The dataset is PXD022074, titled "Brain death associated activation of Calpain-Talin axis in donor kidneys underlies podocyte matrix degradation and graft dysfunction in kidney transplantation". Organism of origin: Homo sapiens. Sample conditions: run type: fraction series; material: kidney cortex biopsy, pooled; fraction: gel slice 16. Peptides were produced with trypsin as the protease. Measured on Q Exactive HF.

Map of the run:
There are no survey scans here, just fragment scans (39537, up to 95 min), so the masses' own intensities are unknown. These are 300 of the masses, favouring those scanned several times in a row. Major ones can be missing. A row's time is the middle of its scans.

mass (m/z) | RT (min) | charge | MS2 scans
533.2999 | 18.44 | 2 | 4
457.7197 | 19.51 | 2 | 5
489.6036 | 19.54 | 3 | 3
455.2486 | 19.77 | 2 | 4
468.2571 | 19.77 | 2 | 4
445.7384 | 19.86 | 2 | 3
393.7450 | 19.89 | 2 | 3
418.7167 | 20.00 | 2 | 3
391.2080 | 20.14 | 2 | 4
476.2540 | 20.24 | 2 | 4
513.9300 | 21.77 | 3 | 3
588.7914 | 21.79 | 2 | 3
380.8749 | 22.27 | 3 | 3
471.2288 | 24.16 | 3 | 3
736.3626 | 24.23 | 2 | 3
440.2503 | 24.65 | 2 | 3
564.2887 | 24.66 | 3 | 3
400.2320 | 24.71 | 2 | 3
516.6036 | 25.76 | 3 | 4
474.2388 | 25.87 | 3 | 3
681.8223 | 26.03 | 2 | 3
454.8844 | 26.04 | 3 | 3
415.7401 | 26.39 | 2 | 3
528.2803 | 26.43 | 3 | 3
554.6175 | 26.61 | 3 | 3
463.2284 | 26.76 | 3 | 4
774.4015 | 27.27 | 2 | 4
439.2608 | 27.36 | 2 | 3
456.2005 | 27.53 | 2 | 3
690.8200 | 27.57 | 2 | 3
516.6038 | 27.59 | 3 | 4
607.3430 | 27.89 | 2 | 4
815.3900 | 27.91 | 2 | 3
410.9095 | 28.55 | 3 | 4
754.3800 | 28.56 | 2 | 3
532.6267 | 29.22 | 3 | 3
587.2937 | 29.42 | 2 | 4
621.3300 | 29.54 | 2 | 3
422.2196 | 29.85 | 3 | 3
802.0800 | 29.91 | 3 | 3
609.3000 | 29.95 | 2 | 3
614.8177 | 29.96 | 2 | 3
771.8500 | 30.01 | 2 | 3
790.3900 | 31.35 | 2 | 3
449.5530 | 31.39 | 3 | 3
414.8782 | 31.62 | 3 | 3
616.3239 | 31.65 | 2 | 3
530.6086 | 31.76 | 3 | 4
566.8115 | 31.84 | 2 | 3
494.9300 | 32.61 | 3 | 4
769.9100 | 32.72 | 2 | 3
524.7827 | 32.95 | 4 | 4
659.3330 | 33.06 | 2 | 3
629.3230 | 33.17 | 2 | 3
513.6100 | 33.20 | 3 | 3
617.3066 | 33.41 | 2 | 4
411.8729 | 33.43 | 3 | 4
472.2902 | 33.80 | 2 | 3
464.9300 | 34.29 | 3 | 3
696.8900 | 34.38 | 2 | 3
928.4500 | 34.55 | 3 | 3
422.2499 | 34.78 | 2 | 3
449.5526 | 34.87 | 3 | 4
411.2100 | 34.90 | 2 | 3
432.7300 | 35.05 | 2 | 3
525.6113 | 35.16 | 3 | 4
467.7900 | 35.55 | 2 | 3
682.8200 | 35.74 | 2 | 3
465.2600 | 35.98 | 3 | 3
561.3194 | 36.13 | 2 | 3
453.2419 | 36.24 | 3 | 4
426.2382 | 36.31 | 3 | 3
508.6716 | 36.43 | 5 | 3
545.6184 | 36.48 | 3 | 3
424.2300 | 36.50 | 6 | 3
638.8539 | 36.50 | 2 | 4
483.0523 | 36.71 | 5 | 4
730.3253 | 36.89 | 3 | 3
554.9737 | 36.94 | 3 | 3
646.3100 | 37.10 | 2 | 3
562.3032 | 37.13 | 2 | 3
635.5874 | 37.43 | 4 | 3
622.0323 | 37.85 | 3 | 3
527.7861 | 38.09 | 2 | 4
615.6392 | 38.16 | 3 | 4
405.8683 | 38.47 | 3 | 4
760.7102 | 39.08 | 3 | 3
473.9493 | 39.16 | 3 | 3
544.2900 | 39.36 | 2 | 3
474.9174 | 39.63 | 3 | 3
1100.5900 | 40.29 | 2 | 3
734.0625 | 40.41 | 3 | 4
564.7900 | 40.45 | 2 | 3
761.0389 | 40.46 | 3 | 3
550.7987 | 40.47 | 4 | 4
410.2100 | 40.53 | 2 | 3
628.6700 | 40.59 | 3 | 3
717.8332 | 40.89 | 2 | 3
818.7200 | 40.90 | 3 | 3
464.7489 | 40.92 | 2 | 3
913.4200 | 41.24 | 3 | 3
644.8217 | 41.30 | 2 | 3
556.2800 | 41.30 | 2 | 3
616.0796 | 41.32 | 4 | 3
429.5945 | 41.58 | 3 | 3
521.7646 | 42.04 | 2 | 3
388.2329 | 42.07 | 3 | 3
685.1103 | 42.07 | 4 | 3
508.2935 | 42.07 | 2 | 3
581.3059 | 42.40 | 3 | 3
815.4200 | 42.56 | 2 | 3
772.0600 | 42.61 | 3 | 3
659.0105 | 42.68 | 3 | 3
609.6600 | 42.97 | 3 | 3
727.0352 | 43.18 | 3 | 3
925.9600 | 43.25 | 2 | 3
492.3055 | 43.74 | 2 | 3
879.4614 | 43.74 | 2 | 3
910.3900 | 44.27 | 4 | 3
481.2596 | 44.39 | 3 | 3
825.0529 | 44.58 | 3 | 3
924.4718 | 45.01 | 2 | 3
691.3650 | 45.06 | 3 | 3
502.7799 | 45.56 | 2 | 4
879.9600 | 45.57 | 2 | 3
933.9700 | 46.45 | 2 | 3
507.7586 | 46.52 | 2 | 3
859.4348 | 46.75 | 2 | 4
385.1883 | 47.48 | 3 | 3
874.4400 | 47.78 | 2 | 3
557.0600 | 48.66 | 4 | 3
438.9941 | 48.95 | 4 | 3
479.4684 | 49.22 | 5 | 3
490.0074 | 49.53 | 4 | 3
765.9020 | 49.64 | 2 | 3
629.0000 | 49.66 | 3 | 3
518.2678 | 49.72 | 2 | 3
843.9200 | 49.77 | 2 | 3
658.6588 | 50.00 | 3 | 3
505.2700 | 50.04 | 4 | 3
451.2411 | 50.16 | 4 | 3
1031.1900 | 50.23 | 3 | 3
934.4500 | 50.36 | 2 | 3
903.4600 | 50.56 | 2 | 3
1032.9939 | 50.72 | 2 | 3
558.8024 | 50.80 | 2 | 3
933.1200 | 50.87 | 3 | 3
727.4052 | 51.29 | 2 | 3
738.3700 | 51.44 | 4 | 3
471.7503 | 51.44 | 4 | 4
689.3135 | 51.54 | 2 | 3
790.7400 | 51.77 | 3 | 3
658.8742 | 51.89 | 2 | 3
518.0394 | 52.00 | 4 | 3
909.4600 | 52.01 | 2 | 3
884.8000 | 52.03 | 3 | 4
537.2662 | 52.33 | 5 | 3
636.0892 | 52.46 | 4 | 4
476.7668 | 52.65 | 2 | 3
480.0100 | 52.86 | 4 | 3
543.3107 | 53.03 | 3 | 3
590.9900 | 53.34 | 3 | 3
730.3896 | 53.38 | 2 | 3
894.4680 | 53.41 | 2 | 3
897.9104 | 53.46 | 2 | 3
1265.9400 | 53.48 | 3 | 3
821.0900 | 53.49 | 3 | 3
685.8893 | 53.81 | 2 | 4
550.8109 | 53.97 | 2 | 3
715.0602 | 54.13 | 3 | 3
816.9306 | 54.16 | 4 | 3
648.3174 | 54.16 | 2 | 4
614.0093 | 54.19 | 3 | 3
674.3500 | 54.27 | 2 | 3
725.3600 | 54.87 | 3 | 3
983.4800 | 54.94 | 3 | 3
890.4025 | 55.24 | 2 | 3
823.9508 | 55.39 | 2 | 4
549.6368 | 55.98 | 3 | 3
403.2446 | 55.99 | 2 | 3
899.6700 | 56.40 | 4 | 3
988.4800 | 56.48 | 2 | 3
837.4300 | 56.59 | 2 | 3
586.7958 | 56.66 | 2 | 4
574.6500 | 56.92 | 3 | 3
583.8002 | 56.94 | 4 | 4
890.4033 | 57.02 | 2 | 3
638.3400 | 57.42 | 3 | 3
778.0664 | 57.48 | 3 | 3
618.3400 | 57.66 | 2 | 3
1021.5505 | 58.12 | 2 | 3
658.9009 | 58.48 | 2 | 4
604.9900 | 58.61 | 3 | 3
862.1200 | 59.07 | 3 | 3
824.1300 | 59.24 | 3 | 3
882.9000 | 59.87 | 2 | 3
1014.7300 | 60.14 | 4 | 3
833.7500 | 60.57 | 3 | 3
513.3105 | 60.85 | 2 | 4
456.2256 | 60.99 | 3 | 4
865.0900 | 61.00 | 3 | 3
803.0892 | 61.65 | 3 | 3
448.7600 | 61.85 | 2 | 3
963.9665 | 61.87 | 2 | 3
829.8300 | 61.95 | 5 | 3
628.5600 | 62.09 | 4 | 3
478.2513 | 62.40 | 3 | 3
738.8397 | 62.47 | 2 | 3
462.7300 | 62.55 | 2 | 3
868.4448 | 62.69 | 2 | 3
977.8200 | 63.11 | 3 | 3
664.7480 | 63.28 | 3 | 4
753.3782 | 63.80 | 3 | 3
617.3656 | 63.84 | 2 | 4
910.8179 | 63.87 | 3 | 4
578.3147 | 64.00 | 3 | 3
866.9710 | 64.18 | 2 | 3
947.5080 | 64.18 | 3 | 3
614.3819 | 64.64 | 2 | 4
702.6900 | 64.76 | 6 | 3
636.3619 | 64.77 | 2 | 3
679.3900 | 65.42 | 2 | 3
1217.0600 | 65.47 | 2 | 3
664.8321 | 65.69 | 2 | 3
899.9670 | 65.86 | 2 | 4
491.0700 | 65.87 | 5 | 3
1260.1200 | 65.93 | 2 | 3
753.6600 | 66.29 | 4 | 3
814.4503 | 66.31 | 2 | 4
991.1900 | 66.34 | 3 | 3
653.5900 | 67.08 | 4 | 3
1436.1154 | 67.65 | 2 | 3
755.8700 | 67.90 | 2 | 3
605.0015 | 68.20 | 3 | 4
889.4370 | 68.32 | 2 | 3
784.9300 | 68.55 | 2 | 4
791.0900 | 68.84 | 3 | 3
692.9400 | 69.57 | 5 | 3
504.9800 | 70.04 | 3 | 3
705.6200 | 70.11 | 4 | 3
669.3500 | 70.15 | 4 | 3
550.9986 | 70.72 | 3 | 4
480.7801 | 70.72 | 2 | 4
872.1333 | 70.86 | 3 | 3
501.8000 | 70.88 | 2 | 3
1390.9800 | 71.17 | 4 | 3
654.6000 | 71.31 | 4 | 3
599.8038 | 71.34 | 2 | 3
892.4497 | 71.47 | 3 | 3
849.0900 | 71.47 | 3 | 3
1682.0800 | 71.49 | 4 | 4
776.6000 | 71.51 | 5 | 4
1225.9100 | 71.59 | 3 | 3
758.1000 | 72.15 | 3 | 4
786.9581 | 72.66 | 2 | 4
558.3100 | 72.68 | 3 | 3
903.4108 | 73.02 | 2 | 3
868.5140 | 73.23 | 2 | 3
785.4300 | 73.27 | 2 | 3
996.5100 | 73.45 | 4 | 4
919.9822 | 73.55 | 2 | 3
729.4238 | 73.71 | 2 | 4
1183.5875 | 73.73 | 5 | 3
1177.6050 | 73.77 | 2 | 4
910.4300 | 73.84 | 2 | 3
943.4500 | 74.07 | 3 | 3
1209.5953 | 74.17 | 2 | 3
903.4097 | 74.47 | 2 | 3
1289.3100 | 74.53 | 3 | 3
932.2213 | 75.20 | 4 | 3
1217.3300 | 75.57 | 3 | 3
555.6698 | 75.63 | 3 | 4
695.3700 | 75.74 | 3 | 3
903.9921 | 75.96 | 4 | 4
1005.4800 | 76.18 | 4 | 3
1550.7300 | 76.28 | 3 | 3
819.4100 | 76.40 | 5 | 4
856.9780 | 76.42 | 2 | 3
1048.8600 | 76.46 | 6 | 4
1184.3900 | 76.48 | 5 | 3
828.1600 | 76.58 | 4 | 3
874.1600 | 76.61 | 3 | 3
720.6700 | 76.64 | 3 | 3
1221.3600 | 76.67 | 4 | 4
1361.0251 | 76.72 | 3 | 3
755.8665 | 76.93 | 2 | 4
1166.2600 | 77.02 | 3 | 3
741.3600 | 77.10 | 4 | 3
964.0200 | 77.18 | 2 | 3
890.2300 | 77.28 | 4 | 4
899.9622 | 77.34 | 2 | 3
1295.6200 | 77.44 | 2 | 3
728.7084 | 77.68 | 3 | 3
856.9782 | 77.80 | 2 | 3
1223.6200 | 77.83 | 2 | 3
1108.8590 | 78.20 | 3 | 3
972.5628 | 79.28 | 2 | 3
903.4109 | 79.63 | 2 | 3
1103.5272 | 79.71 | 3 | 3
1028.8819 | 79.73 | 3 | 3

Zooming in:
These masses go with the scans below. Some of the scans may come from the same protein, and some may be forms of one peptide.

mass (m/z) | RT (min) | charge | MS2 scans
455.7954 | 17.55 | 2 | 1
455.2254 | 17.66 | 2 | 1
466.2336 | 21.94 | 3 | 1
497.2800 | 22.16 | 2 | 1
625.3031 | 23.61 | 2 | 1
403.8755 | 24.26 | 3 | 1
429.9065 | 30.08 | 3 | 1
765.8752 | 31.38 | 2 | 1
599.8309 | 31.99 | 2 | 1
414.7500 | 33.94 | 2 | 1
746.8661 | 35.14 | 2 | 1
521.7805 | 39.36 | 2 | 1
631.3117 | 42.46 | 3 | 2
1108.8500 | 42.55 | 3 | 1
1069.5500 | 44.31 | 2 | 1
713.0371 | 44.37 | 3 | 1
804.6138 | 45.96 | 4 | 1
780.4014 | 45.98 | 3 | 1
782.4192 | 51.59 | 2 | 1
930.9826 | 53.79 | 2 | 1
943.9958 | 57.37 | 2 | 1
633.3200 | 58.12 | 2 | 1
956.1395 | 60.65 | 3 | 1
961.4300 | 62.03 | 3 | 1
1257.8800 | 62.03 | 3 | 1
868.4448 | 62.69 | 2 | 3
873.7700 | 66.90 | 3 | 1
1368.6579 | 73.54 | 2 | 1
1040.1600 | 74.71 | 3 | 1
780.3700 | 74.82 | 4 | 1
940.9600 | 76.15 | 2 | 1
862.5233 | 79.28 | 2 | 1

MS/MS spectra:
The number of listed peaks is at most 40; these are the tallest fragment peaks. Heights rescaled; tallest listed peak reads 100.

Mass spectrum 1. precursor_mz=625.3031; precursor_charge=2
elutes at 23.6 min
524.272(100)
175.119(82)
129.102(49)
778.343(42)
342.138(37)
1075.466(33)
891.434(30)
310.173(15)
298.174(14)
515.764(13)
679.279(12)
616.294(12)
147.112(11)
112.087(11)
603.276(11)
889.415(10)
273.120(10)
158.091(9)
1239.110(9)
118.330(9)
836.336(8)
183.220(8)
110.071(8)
Top hit: SDRIVTC(+57.02)GADR - very strong
Marked peaks:
112.087 immonium R-NH3
158.091 y1-NH3
175.119 y1
273.120 y2-NH3
342.138 b3-NH3
515.764 y9-NH3(2+)
524.272 y9(2+)
616.294 prec-H2O(2+)
679.279 y6
778.343 y7
889.415 b8
891.434 y8
1075.466 b10

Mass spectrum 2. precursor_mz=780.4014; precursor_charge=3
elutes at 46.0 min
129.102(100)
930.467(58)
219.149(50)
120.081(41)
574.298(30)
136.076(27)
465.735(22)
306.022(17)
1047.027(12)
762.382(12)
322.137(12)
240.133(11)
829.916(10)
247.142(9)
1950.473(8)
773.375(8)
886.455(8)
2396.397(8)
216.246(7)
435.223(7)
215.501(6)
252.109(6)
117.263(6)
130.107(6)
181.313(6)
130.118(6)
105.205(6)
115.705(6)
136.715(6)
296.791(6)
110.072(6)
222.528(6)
Top hit: VFSAYIKEVDEKPASTPWGSK - strong
Marked peaks:
120.081 immonium F
129.102 y1-H2O
130.107 y1-H2O 13C
136.076 immonium Y
219.149 a2
247.142 b2
322.137 int(SAY)
435.223 int(SAYI)
465.735 y9(2+)
574.298 y5
762.382 y7
829.916 y15(2+)
886.455 y16(2+)
930.467 y9
1047.027 y19(2+)

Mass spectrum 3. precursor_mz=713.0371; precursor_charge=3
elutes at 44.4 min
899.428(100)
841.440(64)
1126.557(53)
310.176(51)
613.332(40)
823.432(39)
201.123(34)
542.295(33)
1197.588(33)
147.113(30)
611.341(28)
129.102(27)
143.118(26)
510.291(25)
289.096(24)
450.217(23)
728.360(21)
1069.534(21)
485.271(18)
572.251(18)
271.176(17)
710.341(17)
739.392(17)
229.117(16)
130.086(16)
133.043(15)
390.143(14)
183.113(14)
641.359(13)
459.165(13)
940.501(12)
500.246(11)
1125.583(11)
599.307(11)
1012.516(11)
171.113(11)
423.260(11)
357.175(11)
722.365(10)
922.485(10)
Top hit: EVAGKGDALVAGGIC(+57.02)QTSIYK - very strong
Marked peaks:
129.102 y1-H2O
130.086 y1-NH3
133.043 immonium C(cam)
143.118 int(VA-CO)
147.113 y1
171.113 int(VA)
201.123 a2
229.117 b2
289.096 int(C(+57.02)Q)
310.176 y2
357.175 b4
390.143 int(C(+57.02)QT)
423.260 y3
450.217 y7(2+)
485.271 b5
510.291 y4
542.295 b6
599.307 y11(2+)
611.341 y5
710.341 b8-H2O
722.365 y6-NH3
728.360 b8
739.392 y6
823.432 b9-H2O
841.440 b9
899.428 y7
922.485 b10-H2O
940.501 b10
1012.516 y8
1069.534 y9
1125.583 b13
1126.557 y10
1197.588 y11

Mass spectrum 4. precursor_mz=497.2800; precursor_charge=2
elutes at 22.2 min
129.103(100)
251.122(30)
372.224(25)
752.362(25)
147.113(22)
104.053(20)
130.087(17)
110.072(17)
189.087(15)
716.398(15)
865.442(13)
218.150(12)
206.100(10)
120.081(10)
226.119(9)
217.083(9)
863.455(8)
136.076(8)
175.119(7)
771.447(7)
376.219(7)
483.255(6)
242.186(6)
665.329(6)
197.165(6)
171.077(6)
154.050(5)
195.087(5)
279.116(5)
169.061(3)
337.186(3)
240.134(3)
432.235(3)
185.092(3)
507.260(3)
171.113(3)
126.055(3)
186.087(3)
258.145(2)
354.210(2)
Top hit: KITMLEMK - strong
Marked peaks:
104.053 immonium M
129.103 y1-H2O
130.087 y1-NH3
147.113 y1
242.186 b2
716.398 b6
752.362 y6
865.442 y7

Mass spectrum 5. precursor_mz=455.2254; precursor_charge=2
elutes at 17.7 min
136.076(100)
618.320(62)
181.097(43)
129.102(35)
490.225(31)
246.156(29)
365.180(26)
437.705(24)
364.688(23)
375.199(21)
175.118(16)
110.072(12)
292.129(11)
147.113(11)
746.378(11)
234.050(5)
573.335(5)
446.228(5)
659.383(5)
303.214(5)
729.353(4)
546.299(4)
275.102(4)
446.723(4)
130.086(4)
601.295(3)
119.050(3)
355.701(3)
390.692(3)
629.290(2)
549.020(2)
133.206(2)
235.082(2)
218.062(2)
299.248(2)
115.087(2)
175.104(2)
Top hit: YQKDEAR - very strong
Marked peaks:
136.076 immonium Y
175.118 y1
246.156 y2
275.102 b2-NH3
292.129 b2
364.688 y6-H2O(2+)
365.180 y6-NH3(2+)
375.199 y3
490.225 y4
601.295 y5-NH3
618.320 y5
729.353 y6-NH3
746.378 y6

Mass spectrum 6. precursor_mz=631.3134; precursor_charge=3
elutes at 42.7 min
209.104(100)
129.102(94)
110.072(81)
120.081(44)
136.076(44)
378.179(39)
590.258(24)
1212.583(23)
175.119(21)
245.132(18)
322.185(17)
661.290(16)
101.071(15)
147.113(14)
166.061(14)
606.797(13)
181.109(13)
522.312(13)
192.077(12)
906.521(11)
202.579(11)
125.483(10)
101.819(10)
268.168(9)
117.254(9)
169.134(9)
Top hit: AHLMVQPLGFHAPDC(+71.04)GK - weak
Marked peaks:
101.071 immonium Q
110.072 immonium H
120.081 immonium F
129.102 y1-H2O
147.113 y1
181.109 a2
209.104 b2
245.132 int(LM)
322.185 b3
378.179 y3
590.258 y5
606.797 y11(2+)
661.290 y6
1212.583 y11

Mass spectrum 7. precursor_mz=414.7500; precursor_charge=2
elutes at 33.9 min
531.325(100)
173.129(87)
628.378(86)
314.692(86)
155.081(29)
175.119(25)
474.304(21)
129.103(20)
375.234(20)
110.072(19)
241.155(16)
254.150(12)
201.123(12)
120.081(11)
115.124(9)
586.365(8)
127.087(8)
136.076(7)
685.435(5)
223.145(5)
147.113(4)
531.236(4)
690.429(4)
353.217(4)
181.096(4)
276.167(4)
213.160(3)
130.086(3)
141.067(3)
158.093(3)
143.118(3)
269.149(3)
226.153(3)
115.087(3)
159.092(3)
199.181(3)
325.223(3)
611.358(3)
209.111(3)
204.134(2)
Top hit: SLPGVVTR - very strong
Marked peaks:
127.087 int(PG-CO)
155.081 int(PG)
158.093 y1-NH3
173.129 a2
175.119 y1
201.123 b2
254.150 int(PGV)
276.167 y2
314.692 y6(2+)
353.217 int(PGVV)
375.234 y3
474.304 y4
531.325 y5
628.378 y6

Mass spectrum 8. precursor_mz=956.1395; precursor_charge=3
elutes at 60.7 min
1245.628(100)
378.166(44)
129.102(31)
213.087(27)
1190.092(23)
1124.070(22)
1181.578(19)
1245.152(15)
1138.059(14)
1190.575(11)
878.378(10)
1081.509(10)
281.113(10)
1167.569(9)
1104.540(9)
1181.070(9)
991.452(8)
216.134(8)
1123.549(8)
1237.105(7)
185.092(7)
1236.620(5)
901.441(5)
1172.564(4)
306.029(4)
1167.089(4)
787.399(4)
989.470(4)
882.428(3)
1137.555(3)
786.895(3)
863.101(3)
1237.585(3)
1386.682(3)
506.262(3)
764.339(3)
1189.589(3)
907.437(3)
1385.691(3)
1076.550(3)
Top hit: REYWENLLPASGRPFC(+57.02)PSLSKPDF - strong
Marked peaks:
281.113 y2
378.166 y3
506.262 y4
764.339 b5
786.895 b13(2+)
787.399 b13(2+) 13C
878.378 b6
991.452 b7
1076.550 a8
1104.540 b8
1137.555 b19(2+)
1172.564 b20-NH3(2+)
1181.070 b20(2+)
1181.578 b20(2+) 13C
1236.620 b21-NH3(2+)

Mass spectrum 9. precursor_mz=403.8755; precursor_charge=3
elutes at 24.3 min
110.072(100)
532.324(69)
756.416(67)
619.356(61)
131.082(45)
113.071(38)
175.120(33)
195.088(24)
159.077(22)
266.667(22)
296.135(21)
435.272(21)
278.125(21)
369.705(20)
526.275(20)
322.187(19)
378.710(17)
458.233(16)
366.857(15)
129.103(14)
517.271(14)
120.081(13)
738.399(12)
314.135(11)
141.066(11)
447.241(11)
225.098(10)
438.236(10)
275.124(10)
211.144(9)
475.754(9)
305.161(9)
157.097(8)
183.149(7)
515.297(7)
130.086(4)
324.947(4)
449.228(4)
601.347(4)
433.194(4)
Top hit: GTTGHHSPLFR - very strong
Marked peaks:
110.072 immonium H
120.081 immonium F
131.082 a2
141.066 b2-H2O
159.077 b2
175.120 y1
183.149 int(PL-CO)
195.088 int(GH)
211.144 int(PL)
225.098 int(HS)
266.667 y4(2+)
275.124 int(HH)
296.135 b6(2+)
305.161 y2-NH3
322.187 y2
369.705 y6-H2O(2+)
378.710 y6(2+)
433.194 int(TGHH)
435.272 y3
438.236 y7-H2O(2+)
447.241 y7(2+)
475.754 y8(2+)
515.297 y4-NH3
517.271 y9-H2O(2+)
526.275 y9(2+)
532.324 y4
601.347 y5-H2O
619.356 y5
738.399 y6-H2O
756.416 y6

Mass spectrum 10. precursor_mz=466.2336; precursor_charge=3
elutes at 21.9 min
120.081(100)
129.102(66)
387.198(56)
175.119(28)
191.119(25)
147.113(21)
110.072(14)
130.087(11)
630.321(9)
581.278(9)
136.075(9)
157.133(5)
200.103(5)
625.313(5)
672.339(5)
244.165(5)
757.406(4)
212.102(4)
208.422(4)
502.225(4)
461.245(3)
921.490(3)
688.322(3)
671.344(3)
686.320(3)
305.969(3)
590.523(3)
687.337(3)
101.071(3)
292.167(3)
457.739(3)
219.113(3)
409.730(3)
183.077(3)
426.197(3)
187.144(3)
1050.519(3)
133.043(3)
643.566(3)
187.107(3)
Top hit: FAQEYKKDPDR - very strong
Marked peaks:
101.071 immonium Q
120.081 immonium F
136.075 immonium Y
175.119 y1
191.119 a2
200.103 int(AQ)
219.113 b2
292.167 int(YK)
387.198 y3
461.245 y7(2+)
502.225 y4
581.278 y9-NH3(2+)
625.313 y10(2+)
630.321 y5
921.490 y7
1050.519 y8

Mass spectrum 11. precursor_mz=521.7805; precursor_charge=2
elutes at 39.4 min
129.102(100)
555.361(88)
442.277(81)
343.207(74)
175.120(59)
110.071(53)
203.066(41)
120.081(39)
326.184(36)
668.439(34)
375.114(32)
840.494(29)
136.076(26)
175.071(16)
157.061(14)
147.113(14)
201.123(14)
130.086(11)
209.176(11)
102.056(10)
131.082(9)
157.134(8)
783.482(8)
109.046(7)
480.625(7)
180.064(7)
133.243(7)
Top hit: SDGDLIVPAR - very strong
Marked peaks:
175.071 a2
175.120 y1
203.066 b2
326.184 y3-NH3
343.207 y3
375.114 b4
442.277 y4
555.361 y5
668.439 y6
840.494 y8

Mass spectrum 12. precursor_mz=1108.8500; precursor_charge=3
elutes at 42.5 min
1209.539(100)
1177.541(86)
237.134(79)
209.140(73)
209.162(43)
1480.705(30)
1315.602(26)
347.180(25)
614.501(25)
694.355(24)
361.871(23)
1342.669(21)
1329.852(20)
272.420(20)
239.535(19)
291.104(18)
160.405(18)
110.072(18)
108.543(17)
Top hit: HVQSLEPDP(+15.99)GTPGSERTEALYYTDDTAMAR at M+1 - very weak; alternatively HVQSLEPDPGTPGSERTEALYYTDDTAM(+15.99)AR at M+1 - very weak; alternatively HVQSLEPDPGTP(+15.99)GSERTEALYYTDDTAMAR at M+1 - very weak
Marked peaks, assuming the first:
110.072 immonium H
209.140 a2
237.134 b2
347.180 b3-H2O
694.355 b6
1177.541 b11
1209.539 y22(2+)
1315.602 y24(2+)

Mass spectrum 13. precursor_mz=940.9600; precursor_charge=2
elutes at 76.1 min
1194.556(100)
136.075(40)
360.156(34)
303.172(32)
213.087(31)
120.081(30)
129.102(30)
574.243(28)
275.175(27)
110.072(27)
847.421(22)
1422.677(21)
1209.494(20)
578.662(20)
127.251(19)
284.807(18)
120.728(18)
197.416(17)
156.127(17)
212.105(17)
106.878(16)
Top hit: (+26.02)-EGFVDLPEYPFGLESR - weak
Marked peaks:
120.081 immonium F
136.075 immonium Y
213.087 b2
360.156 b3
574.243 b5
1194.556 y10
1422.677 y12

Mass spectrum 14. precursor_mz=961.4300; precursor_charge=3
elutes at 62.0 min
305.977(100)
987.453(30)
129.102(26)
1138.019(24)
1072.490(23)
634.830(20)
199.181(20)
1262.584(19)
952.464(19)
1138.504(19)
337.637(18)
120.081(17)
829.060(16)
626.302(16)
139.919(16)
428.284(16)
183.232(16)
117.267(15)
Top hit: M(+15.99)PN(+0.98)TFMAVAMDLC(+57.02)DRDSPFGSIHPR - very weak; alternatively M(+15.99)PNTFMAVAMDLC(+57.02)DRDSPFGSIHPR at M+1 - very weak
Marked peaks, assuming the first:
120.081 immonium F
634.830 y11(2+)
987.453 y17(2+)
1072.490 y19(2+)
1138.019 y20(2+)

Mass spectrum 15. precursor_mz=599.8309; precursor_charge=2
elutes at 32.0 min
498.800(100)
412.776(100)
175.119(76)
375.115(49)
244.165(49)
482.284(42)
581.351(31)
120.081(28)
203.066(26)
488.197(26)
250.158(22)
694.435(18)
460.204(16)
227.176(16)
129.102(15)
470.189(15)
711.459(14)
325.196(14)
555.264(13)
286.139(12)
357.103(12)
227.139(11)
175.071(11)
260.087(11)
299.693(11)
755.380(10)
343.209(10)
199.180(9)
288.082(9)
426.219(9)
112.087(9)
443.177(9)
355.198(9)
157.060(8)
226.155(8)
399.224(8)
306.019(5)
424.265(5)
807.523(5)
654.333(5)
Against scan 11, the neutral mass is about 156.10 Da heavier. Recurring here: scan 11's b2, b4 and y1. Moved by the same mass: that scan's y5 to 711.459 (y6 here).
Top hit: SDGDLIVPARR - very strong
Marked peaks:
112.087 immonium R-NH3
175.071 a2
175.119 y1
199.180 int(LI-CO)
203.066 b2
227.176 int(LI)
260.087 b3
286.139 int(GDL)
288.082 int(DGD)
299.693 y5(2+)
325.196 int(PAR)
357.103 b4-H2O
375.115 b4
399.224 int(GDLI)
412.776 y7(2+)
424.265 int(VPAR)
460.204 a5
470.189 b5-H2O
482.284 y4-NH3
488.197 b5
498.800 y9(2+)
581.351 y5-NH3
694.435 y6-NH3
711.459 y6
807.523 y7-NH3

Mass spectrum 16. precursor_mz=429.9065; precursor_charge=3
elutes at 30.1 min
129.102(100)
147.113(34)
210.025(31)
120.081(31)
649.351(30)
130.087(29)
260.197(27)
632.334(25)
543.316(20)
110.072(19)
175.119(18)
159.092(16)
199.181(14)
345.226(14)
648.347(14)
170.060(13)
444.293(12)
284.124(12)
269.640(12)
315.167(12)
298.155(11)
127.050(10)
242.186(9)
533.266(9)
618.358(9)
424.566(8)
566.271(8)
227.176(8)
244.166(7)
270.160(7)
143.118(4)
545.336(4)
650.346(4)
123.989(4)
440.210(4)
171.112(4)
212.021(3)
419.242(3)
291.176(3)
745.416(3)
Top hit: (+57.02)-DKQHFTTLIK - very weak; alternatively D(+57.02)KQHFTTLIK - very weak; alternatively DK(+57.02)QHFTTLIK - very weak; alternatively DKQH(+57.02)FTTLIK - very weak
Marked peaks, assuming the first:
110.072 immonium H
120.081 immonium F
129.102 y1-H2O
130.087 y1-NH3
147.113 y1
242.186 y2-H2O
260.197 y2
284.124 b2-NH3
566.271 b4

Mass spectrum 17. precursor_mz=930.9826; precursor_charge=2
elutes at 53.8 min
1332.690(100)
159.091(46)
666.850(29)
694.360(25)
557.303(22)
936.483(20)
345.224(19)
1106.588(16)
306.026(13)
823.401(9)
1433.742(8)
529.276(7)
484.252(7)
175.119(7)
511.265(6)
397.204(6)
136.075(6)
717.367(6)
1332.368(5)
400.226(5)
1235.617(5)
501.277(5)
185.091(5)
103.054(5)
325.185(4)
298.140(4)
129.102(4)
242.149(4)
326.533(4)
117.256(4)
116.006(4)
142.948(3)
Top hit: AGLWTPEAVIEHPDAVR - very strong
Marked peaks:
159.091 immonium W
175.119 y1
242.149 b3
298.140 int(PEA)
345.224 y3
397.204 int(PEAV)
501.277 a5
511.265 b5-H2O
529.276 b5
557.303 y5
666.850 y12(2+)
694.360 y6
717.367 y13(2+)
823.401 y7
936.483 y8
1106.588 y10
1235.617 y11
1332.690 y12
1433.742 y13

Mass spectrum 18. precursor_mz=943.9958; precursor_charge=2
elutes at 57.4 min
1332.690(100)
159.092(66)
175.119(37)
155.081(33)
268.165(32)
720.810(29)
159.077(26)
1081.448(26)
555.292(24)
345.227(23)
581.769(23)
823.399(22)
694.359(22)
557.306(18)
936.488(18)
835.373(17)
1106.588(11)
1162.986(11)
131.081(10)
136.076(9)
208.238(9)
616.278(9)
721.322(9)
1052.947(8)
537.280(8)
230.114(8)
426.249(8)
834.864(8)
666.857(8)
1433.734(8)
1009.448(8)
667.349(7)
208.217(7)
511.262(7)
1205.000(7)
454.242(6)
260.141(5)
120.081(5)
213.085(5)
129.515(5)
Relative to scan 17, the neutral mass is about 26.03 Da heavier. Shared peaks include that scan's y5, y6, y7, y8, y10, y12, y12(2+) and y13. Moved by the same mass: that scan's b5 to 555.292.
Top hit: (+26.02)-AGLWTPEAVIEHPDAVR - strong
Marked peaks:
155.081 b2
159.092 immonium W
175.119 y1
213.085 int(PD)
268.165 b3
345.227 y3
426.249 a4
454.242 b4
537.280 b5-H2O
555.292 b5
557.306 y5
666.857 y12(2+)
694.359 y6
823.399 y7
936.488 y8
1106.588 y10
1332.690 y12
1433.734 y13

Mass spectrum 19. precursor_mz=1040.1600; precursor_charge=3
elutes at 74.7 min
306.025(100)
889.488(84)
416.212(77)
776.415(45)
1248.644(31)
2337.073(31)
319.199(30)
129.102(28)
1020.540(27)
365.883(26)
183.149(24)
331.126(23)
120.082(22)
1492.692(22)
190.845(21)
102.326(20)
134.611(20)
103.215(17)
Top hit: SGEGISEMWDKMKDFQDLMLASGELTAK at M+1 - weak
Marked peaks:
120.082 immonium F
129.102 y1-H2O
319.199 y3
331.126 b4
776.415 y8
889.488 y9
1020.540 y10
1248.644 y12

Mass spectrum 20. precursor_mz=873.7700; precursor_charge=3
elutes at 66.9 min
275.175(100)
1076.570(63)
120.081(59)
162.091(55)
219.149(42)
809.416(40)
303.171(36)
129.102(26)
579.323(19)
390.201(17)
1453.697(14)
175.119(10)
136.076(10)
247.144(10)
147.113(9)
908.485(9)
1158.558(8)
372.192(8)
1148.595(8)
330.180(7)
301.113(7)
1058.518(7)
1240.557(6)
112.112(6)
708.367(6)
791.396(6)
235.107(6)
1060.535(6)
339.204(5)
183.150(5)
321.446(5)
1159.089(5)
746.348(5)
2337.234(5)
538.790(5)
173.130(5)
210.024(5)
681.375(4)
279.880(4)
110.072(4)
Top hit: no reliable match

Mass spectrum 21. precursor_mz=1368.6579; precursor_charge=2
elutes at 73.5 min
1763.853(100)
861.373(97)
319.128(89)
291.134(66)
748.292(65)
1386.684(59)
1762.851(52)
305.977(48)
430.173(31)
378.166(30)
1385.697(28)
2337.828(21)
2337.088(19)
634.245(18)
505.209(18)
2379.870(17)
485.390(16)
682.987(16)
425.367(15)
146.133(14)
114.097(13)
Top hit: (+26.02)-EYWENLLPASGRPFC(+57.02)PSLSKPDF - weak
Marked peaks:
291.134 a2
319.128 b2
378.166 y3
430.173 int(WEN)
505.209 b3
634.245 b4
748.292 b5
861.373 b6
1762.851 y16
1763.853 y16 13C

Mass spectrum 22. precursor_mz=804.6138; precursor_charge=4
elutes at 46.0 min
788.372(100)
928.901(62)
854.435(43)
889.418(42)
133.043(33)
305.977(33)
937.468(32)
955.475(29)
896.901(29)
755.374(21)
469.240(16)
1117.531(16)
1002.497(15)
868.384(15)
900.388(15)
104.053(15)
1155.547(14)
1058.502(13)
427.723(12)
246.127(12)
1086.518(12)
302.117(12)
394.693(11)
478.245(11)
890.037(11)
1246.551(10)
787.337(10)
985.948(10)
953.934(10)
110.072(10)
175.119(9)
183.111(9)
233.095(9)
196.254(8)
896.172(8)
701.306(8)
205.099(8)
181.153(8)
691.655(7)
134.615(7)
Top hit: ESDRPVAVTMC(+57.02)IGPEGDM(+15.99)HDITPGEC(+57.02)AVR - very strong
Marked peaks:
104.053 immonium M
110.072 immonium H
133.043 immonium C(cam)
175.119 y1
205.099 int(TM-CO)
233.095 int(TM)
394.693 y7(2+)
427.723 b8(2+)
469.240 b9-H2O(2+)
478.245 b9(2+)
701.306 y12(2+)
755.374 b7
787.337 y14(2+)
788.372 y7
854.435 b8
868.384 y16-CH4SO(2+)
889.418 y8
896.901 y17-CH4SO(2+)
900.388 y16(2+)
928.901 y17(2+)
937.468 b9-H2O
955.475 b9
1002.497 y9
1086.518 b10
1117.531 y10
1246.551 b11

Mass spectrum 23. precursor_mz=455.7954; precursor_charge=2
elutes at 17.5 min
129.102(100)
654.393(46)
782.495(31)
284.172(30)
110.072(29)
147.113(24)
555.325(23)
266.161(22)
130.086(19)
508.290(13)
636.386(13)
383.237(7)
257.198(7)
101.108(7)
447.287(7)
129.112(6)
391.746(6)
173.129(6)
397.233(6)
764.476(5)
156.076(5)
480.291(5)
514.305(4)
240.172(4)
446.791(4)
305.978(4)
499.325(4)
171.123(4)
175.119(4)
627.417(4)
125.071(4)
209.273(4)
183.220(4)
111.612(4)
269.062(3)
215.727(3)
Top hit: KKVTAVHK - very strong
Marked peaks:
101.108 a1
110.072 immonium H
129.102 y1-H2O
130.086 y1-NH3
147.113 y1
240.172 b2-NH3
257.198 b2
266.161 y2-H2O
284.172 y2
383.237 y3
391.746 y7(2+)
446.791 prec-H2O(2+)
447.287 prec-NH3(2+)
555.325 y5
627.417 b6
636.386 y6-H2O
654.393 y6
764.476 b7
782.495 y7

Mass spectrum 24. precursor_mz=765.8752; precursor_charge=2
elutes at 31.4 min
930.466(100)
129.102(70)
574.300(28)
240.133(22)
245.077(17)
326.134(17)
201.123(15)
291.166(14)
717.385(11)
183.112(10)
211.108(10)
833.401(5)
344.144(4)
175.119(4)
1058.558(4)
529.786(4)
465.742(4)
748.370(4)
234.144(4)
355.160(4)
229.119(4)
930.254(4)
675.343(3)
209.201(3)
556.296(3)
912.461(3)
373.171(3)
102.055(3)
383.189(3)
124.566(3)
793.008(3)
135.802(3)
Relative to scan 2, this peptide measures about 808.45 Da lighter. The peaks in common include scan 2's y5, y9 and y9(2+).
Top hit: EVDEKPASTPWGSK - very strong
Marked peaks:
102.055 a1
129.102 y1-H2O
201.123 a2
211.108 b2-H2O
229.119 b2
234.144 y2
245.077 int(DE)
291.166 y3
326.134 b3-H2O
344.144 b3
355.160 int(DEK-H2O)
373.171 int(DEK)
465.742 y9(2+)
529.786 y10(2+)
556.296 y5-H2O
574.300 y5
675.343 y6
833.401 y8
912.461 y9-H2O
930.466 y9
1058.558 y10

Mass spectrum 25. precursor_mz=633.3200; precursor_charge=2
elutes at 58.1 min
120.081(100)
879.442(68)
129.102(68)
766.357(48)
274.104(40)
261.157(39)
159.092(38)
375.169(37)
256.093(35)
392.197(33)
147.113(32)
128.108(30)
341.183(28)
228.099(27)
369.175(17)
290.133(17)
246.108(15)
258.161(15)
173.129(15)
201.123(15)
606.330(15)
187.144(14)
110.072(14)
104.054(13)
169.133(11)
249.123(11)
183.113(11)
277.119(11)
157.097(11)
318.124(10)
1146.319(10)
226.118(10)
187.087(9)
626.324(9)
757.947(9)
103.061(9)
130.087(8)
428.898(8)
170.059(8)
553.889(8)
Top hit: DGTILC(+57.02)TLMNK - strong
Marked peaks:
104.054 immonium M
129.102 y1-H2O
130.087 y1-NH3
147.113 y1
246.108 a3
256.093 b3-H2O
261.157 y2
274.104 b3
369.175 b4-H2O
375.169 y3-NH3
392.197 y3
606.330 y5
766.357 y6
879.442 y7

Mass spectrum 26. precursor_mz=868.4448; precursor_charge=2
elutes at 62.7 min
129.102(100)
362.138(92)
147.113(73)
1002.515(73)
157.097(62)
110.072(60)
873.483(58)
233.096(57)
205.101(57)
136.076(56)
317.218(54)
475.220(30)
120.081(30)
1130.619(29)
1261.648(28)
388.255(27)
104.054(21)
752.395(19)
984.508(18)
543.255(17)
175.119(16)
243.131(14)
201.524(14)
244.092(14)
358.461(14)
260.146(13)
Top hit: TMELMKEGLEWAGLK - very strong
Marked peaks:
104.054 immonium M
129.102 y1-H2O
147.113 y1
205.101 a2
233.096 b2
317.218 y3
362.138 b3
388.255 y4
475.220 b4
752.395 y13(2+)
873.483 y8
984.508 y9-H2O
1002.515 y9
1130.619 y10
1261.648 y11

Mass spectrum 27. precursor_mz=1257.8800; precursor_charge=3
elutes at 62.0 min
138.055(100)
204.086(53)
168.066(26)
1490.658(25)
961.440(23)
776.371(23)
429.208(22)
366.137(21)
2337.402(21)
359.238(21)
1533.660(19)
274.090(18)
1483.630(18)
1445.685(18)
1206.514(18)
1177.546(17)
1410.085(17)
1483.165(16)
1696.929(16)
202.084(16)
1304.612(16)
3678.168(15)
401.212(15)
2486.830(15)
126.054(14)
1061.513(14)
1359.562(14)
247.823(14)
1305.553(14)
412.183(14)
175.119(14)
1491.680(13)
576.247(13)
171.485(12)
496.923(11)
Top hit: AGSNVM(+15.99)QTFTFSASEDNMESKWEDVNAAAC(+57.02)DLAR at M+3 - very weak; alternatively AGSNVMQTFTFSASEDNM(+15.99)ESKWEDVNAAAC(+57.02)DLAR at M+3 - very weak
Marked peaks, assuming the first:
175.119 y1
359.238 y3
401.212 a5
412.183 b5-NH3
429.208 b5
576.247 b6
776.371 y7
961.440 y9
1304.612 y12
1490.658 y13

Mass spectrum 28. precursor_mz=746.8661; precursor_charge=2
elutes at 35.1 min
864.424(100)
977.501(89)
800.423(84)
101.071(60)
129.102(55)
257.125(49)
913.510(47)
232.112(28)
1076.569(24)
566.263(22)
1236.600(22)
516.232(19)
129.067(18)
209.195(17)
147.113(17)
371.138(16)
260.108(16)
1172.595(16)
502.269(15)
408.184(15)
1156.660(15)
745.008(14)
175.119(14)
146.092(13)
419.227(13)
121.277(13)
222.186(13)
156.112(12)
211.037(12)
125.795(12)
Top hit: AGQC(+57.02)VIGLQM(+15.99)GTNK - very strong
Marked peaks:
101.071 a2
129.067 b2
129.102 y1-H2O
147.113 y1
232.112 int(C(+57.02)V-CO)
257.125 b3
260.108 int(C(+57.02)V)
419.227 y4
516.232 b5
566.263 y5
800.423 y8-CH4SO
864.424 y8
913.510 y9-CH4SO
977.501 y9
1076.569 y10
1236.600 y11

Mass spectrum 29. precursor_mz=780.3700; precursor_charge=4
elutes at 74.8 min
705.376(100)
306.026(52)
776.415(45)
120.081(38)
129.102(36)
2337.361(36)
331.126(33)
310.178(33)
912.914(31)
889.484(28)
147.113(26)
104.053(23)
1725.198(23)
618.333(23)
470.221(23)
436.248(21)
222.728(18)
Top hit: SGEGISEMWDKMKDFQDLMLASGELTAK at M+1 - weak
Marked peaks:
104.053 immonium M
120.081 immonium F
129.102 y1-H2O
147.113 y1
331.126 b4
436.248 y9-H2O(2+)
618.333 y6
705.376 y7
776.415 y8
889.484 y9

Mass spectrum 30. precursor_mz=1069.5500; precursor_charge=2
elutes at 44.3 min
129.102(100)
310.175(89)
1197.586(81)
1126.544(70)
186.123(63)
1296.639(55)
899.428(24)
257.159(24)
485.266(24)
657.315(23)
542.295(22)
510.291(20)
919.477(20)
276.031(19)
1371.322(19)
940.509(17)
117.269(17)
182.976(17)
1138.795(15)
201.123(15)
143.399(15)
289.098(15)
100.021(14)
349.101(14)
Top hit: EVAGKGDALVAGGIC(+57.02)QTSIYK at M+1 - very strong
Marked peaks:
129.102 y1-H2O
186.123 int(GK)
201.123 a2
257.159 int(AGK)
289.098 int(C(+57.02)Q)
310.175 y2
485.266 b5
510.291 y4
542.295 b6
657.315 b7
899.428 y7
919.477 y18(2+)
940.509 b10
1126.544 y10
1197.586 y11
1296.639 y12

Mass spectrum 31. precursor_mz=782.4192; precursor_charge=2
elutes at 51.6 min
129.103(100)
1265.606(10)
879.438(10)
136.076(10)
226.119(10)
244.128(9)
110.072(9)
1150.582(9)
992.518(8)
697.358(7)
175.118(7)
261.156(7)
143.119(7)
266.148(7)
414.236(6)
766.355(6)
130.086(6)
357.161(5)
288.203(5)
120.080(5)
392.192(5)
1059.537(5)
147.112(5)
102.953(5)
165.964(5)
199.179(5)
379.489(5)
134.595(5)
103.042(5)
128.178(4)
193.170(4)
Against scan 25, the neutral mass is about 298.20 Da heavier. Recurring here: that scan's y1, y2, y3, y6 and y7.
Top hit: GLKDGTILC(+57.02)TLMNK - very strong
Marked peaks:
129.103 y1-H2O
130.086 y1-NH3
143.119 a2
147.112 y1
244.128 y2-NH3
261.156 y2
392.192 y3
414.236 b4
697.358 y12(2+)
766.355 y6
879.438 y7
992.518 y8
1059.537 b10
1150.582 y10
1265.606 y11

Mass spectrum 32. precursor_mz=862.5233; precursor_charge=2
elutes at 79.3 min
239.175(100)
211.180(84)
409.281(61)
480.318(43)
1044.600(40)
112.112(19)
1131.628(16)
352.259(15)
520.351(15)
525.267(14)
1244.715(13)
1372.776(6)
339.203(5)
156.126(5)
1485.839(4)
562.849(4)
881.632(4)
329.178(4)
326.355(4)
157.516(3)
Top hit: (+26.02)-VLIGALSPGLAADFLLK - weak
Marked peaks:
211.180 a2
239.175 b2
329.178 int(GALS)
339.203 int(PGLA)
352.259 b3
409.281 b4
480.318 b5
520.351 y4
525.267 int(PGLAAD)
1044.600 y10
1131.628 y11
1244.715 y12
1372.776 y14
1485.839 y15

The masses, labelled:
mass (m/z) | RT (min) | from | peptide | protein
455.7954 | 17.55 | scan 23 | KKVTAVHK | IDH3G
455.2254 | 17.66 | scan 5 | YQKDEAR | BHMT2
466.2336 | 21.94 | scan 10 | FAQEYKKDPDR | ADPRS
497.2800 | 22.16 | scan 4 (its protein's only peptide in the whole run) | KITMLEMK | CEP290 (rests on one peptide)
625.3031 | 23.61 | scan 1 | SDRIVTC(+57.02)GADR | ARPC1A
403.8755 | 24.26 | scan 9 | GTTGHHSPLFR | CHI3L1
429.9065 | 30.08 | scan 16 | (+57.02)-DKQHFTTLIK (only a guess) | CHI3L1, if the peptide is right
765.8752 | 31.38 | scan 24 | EVDEKPASTPWGSK | ARPC1A
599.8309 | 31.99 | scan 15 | SDGDLIVPARR | MMAA
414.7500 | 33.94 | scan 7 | SLPGVVTR | IDH3G
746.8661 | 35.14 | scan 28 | AGQC(+57.02)VIGLQM(+15.99)GTNK | CNN2
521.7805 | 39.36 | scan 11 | SDGDLIVPAR | MMAA
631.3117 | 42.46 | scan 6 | AHLMVQPLGFHAPDC(+71.04)GK (only a guess) | BHMT2, if the peptide is right
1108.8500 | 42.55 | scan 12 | HVQSLEPDP(+15.99)GTPGSERTEALYYTDDTAMAR at M+1 (only a guess) | ADPRS, if the peptide is right
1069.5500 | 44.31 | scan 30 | EVAGKGDALVAGGIC(+57.02)QTSIYK at M+1 | BHMT2
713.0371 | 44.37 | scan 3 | EVAGKGDALVAGGIC(+57.02)QTSIYK | BHMT2
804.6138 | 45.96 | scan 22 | ESDRPVAVTMC(+57.02)IGPEGDM(+15.99)HDITPGEC(+57.02)AVR | BHMT2
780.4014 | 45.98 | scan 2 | VFSAYIKEVDEKPASTPWGSK | ARPC1A
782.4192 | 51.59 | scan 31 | GLKDGTILC(+57.02)TLMNK | CNN2
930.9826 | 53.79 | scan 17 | AGLWTPEAVIEHPDAVR | BHMT2
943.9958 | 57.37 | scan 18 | (+26.02)-AGLWTPEAVIEHPDAVR | BHMT2
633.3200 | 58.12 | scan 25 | DGTILC(+57.02)TLMNK | CNN2
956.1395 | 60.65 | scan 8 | REYWENLLPASGRPFC(+57.02)PSLSKPDF | BHMT2
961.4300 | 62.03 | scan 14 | M(+15.99)PN(+0.98)TFMAVAMDLC(+57.02)DRDSPFGSIHPR (only a guess) | SIAE, if the peptide is right
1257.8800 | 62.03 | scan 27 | AGSNVM(+15.99)QTFTFSASEDNMESKWEDVNAAAC(+57.02)DLAR at M+3 (only a guess) | BHMT2, if the peptide is right
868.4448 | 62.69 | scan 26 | TMELMKEGLEWAGLK | BHMT2
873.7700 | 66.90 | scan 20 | unlabelled | -
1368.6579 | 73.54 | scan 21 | (+26.02)-EYWENLLPASGRPFC(+57.02)PSLSKPDF (only a guess) | BHMT2, if the peptide is right
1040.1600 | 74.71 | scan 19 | SGEGISEMWDKMKDFQDLMLASGELTAK at M+1 (uncertain) | MMAA, if the peptide is right
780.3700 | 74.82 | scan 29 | SGEGISEMWDKMKDFQDLMLASGELTAK at M+1 (uncertain) | MMAA, if the peptide is right
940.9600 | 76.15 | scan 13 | (+26.02)-EGFVDLPEYPFGLESR (only a guess) | BHMT2, if the peptide is right
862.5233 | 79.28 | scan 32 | (+26.02)-VLIGALSPGLAADFLLK (only a guess) | MMAA, if the peptide is right

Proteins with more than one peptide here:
- Scans 1, 2 and 24: 3 peptides of Actin-related protein 2/3 complex subunit 1A (ARPC1A, Q92747). These scans cover residues 64-74 and 168-188 of its 370 residues.
- Scans 3, 5, 8, 17, 18, 22, 26 and 30: 6 peptides of S-methylmethionine--homocysteine S-methyltransferase BHMT2 (BHMT2, Q9H2M3). These scans cover residues 41-57, 100-127, 167-195, 218-232 and 340-363 of its 363 residues. Scans 6, 13, 21 and 27 may belong here too.
- Scans 7 and 23: 2 peptides of Isocitrate dehydrogenase [NAD] subunit gamma, mitochondrial (IDH3G, P51553). These scans cover residues 150-157 and 214-221 of its 393 residues.
- Scans 11 and 15: 2 peptides of Methylmalonic aciduria type A protein, mitochondrial (MMAA, Q8IVH4). These scans cover residues 291-301 of its 418 residues. Scans 19, 29 and 32 may belong here too.
- Scans 25, 28 and 31: 3 peptides of Calponin-2 (CNN2, Q99439). These scans cover residues 53-66 and 161-174 of its 309 residues.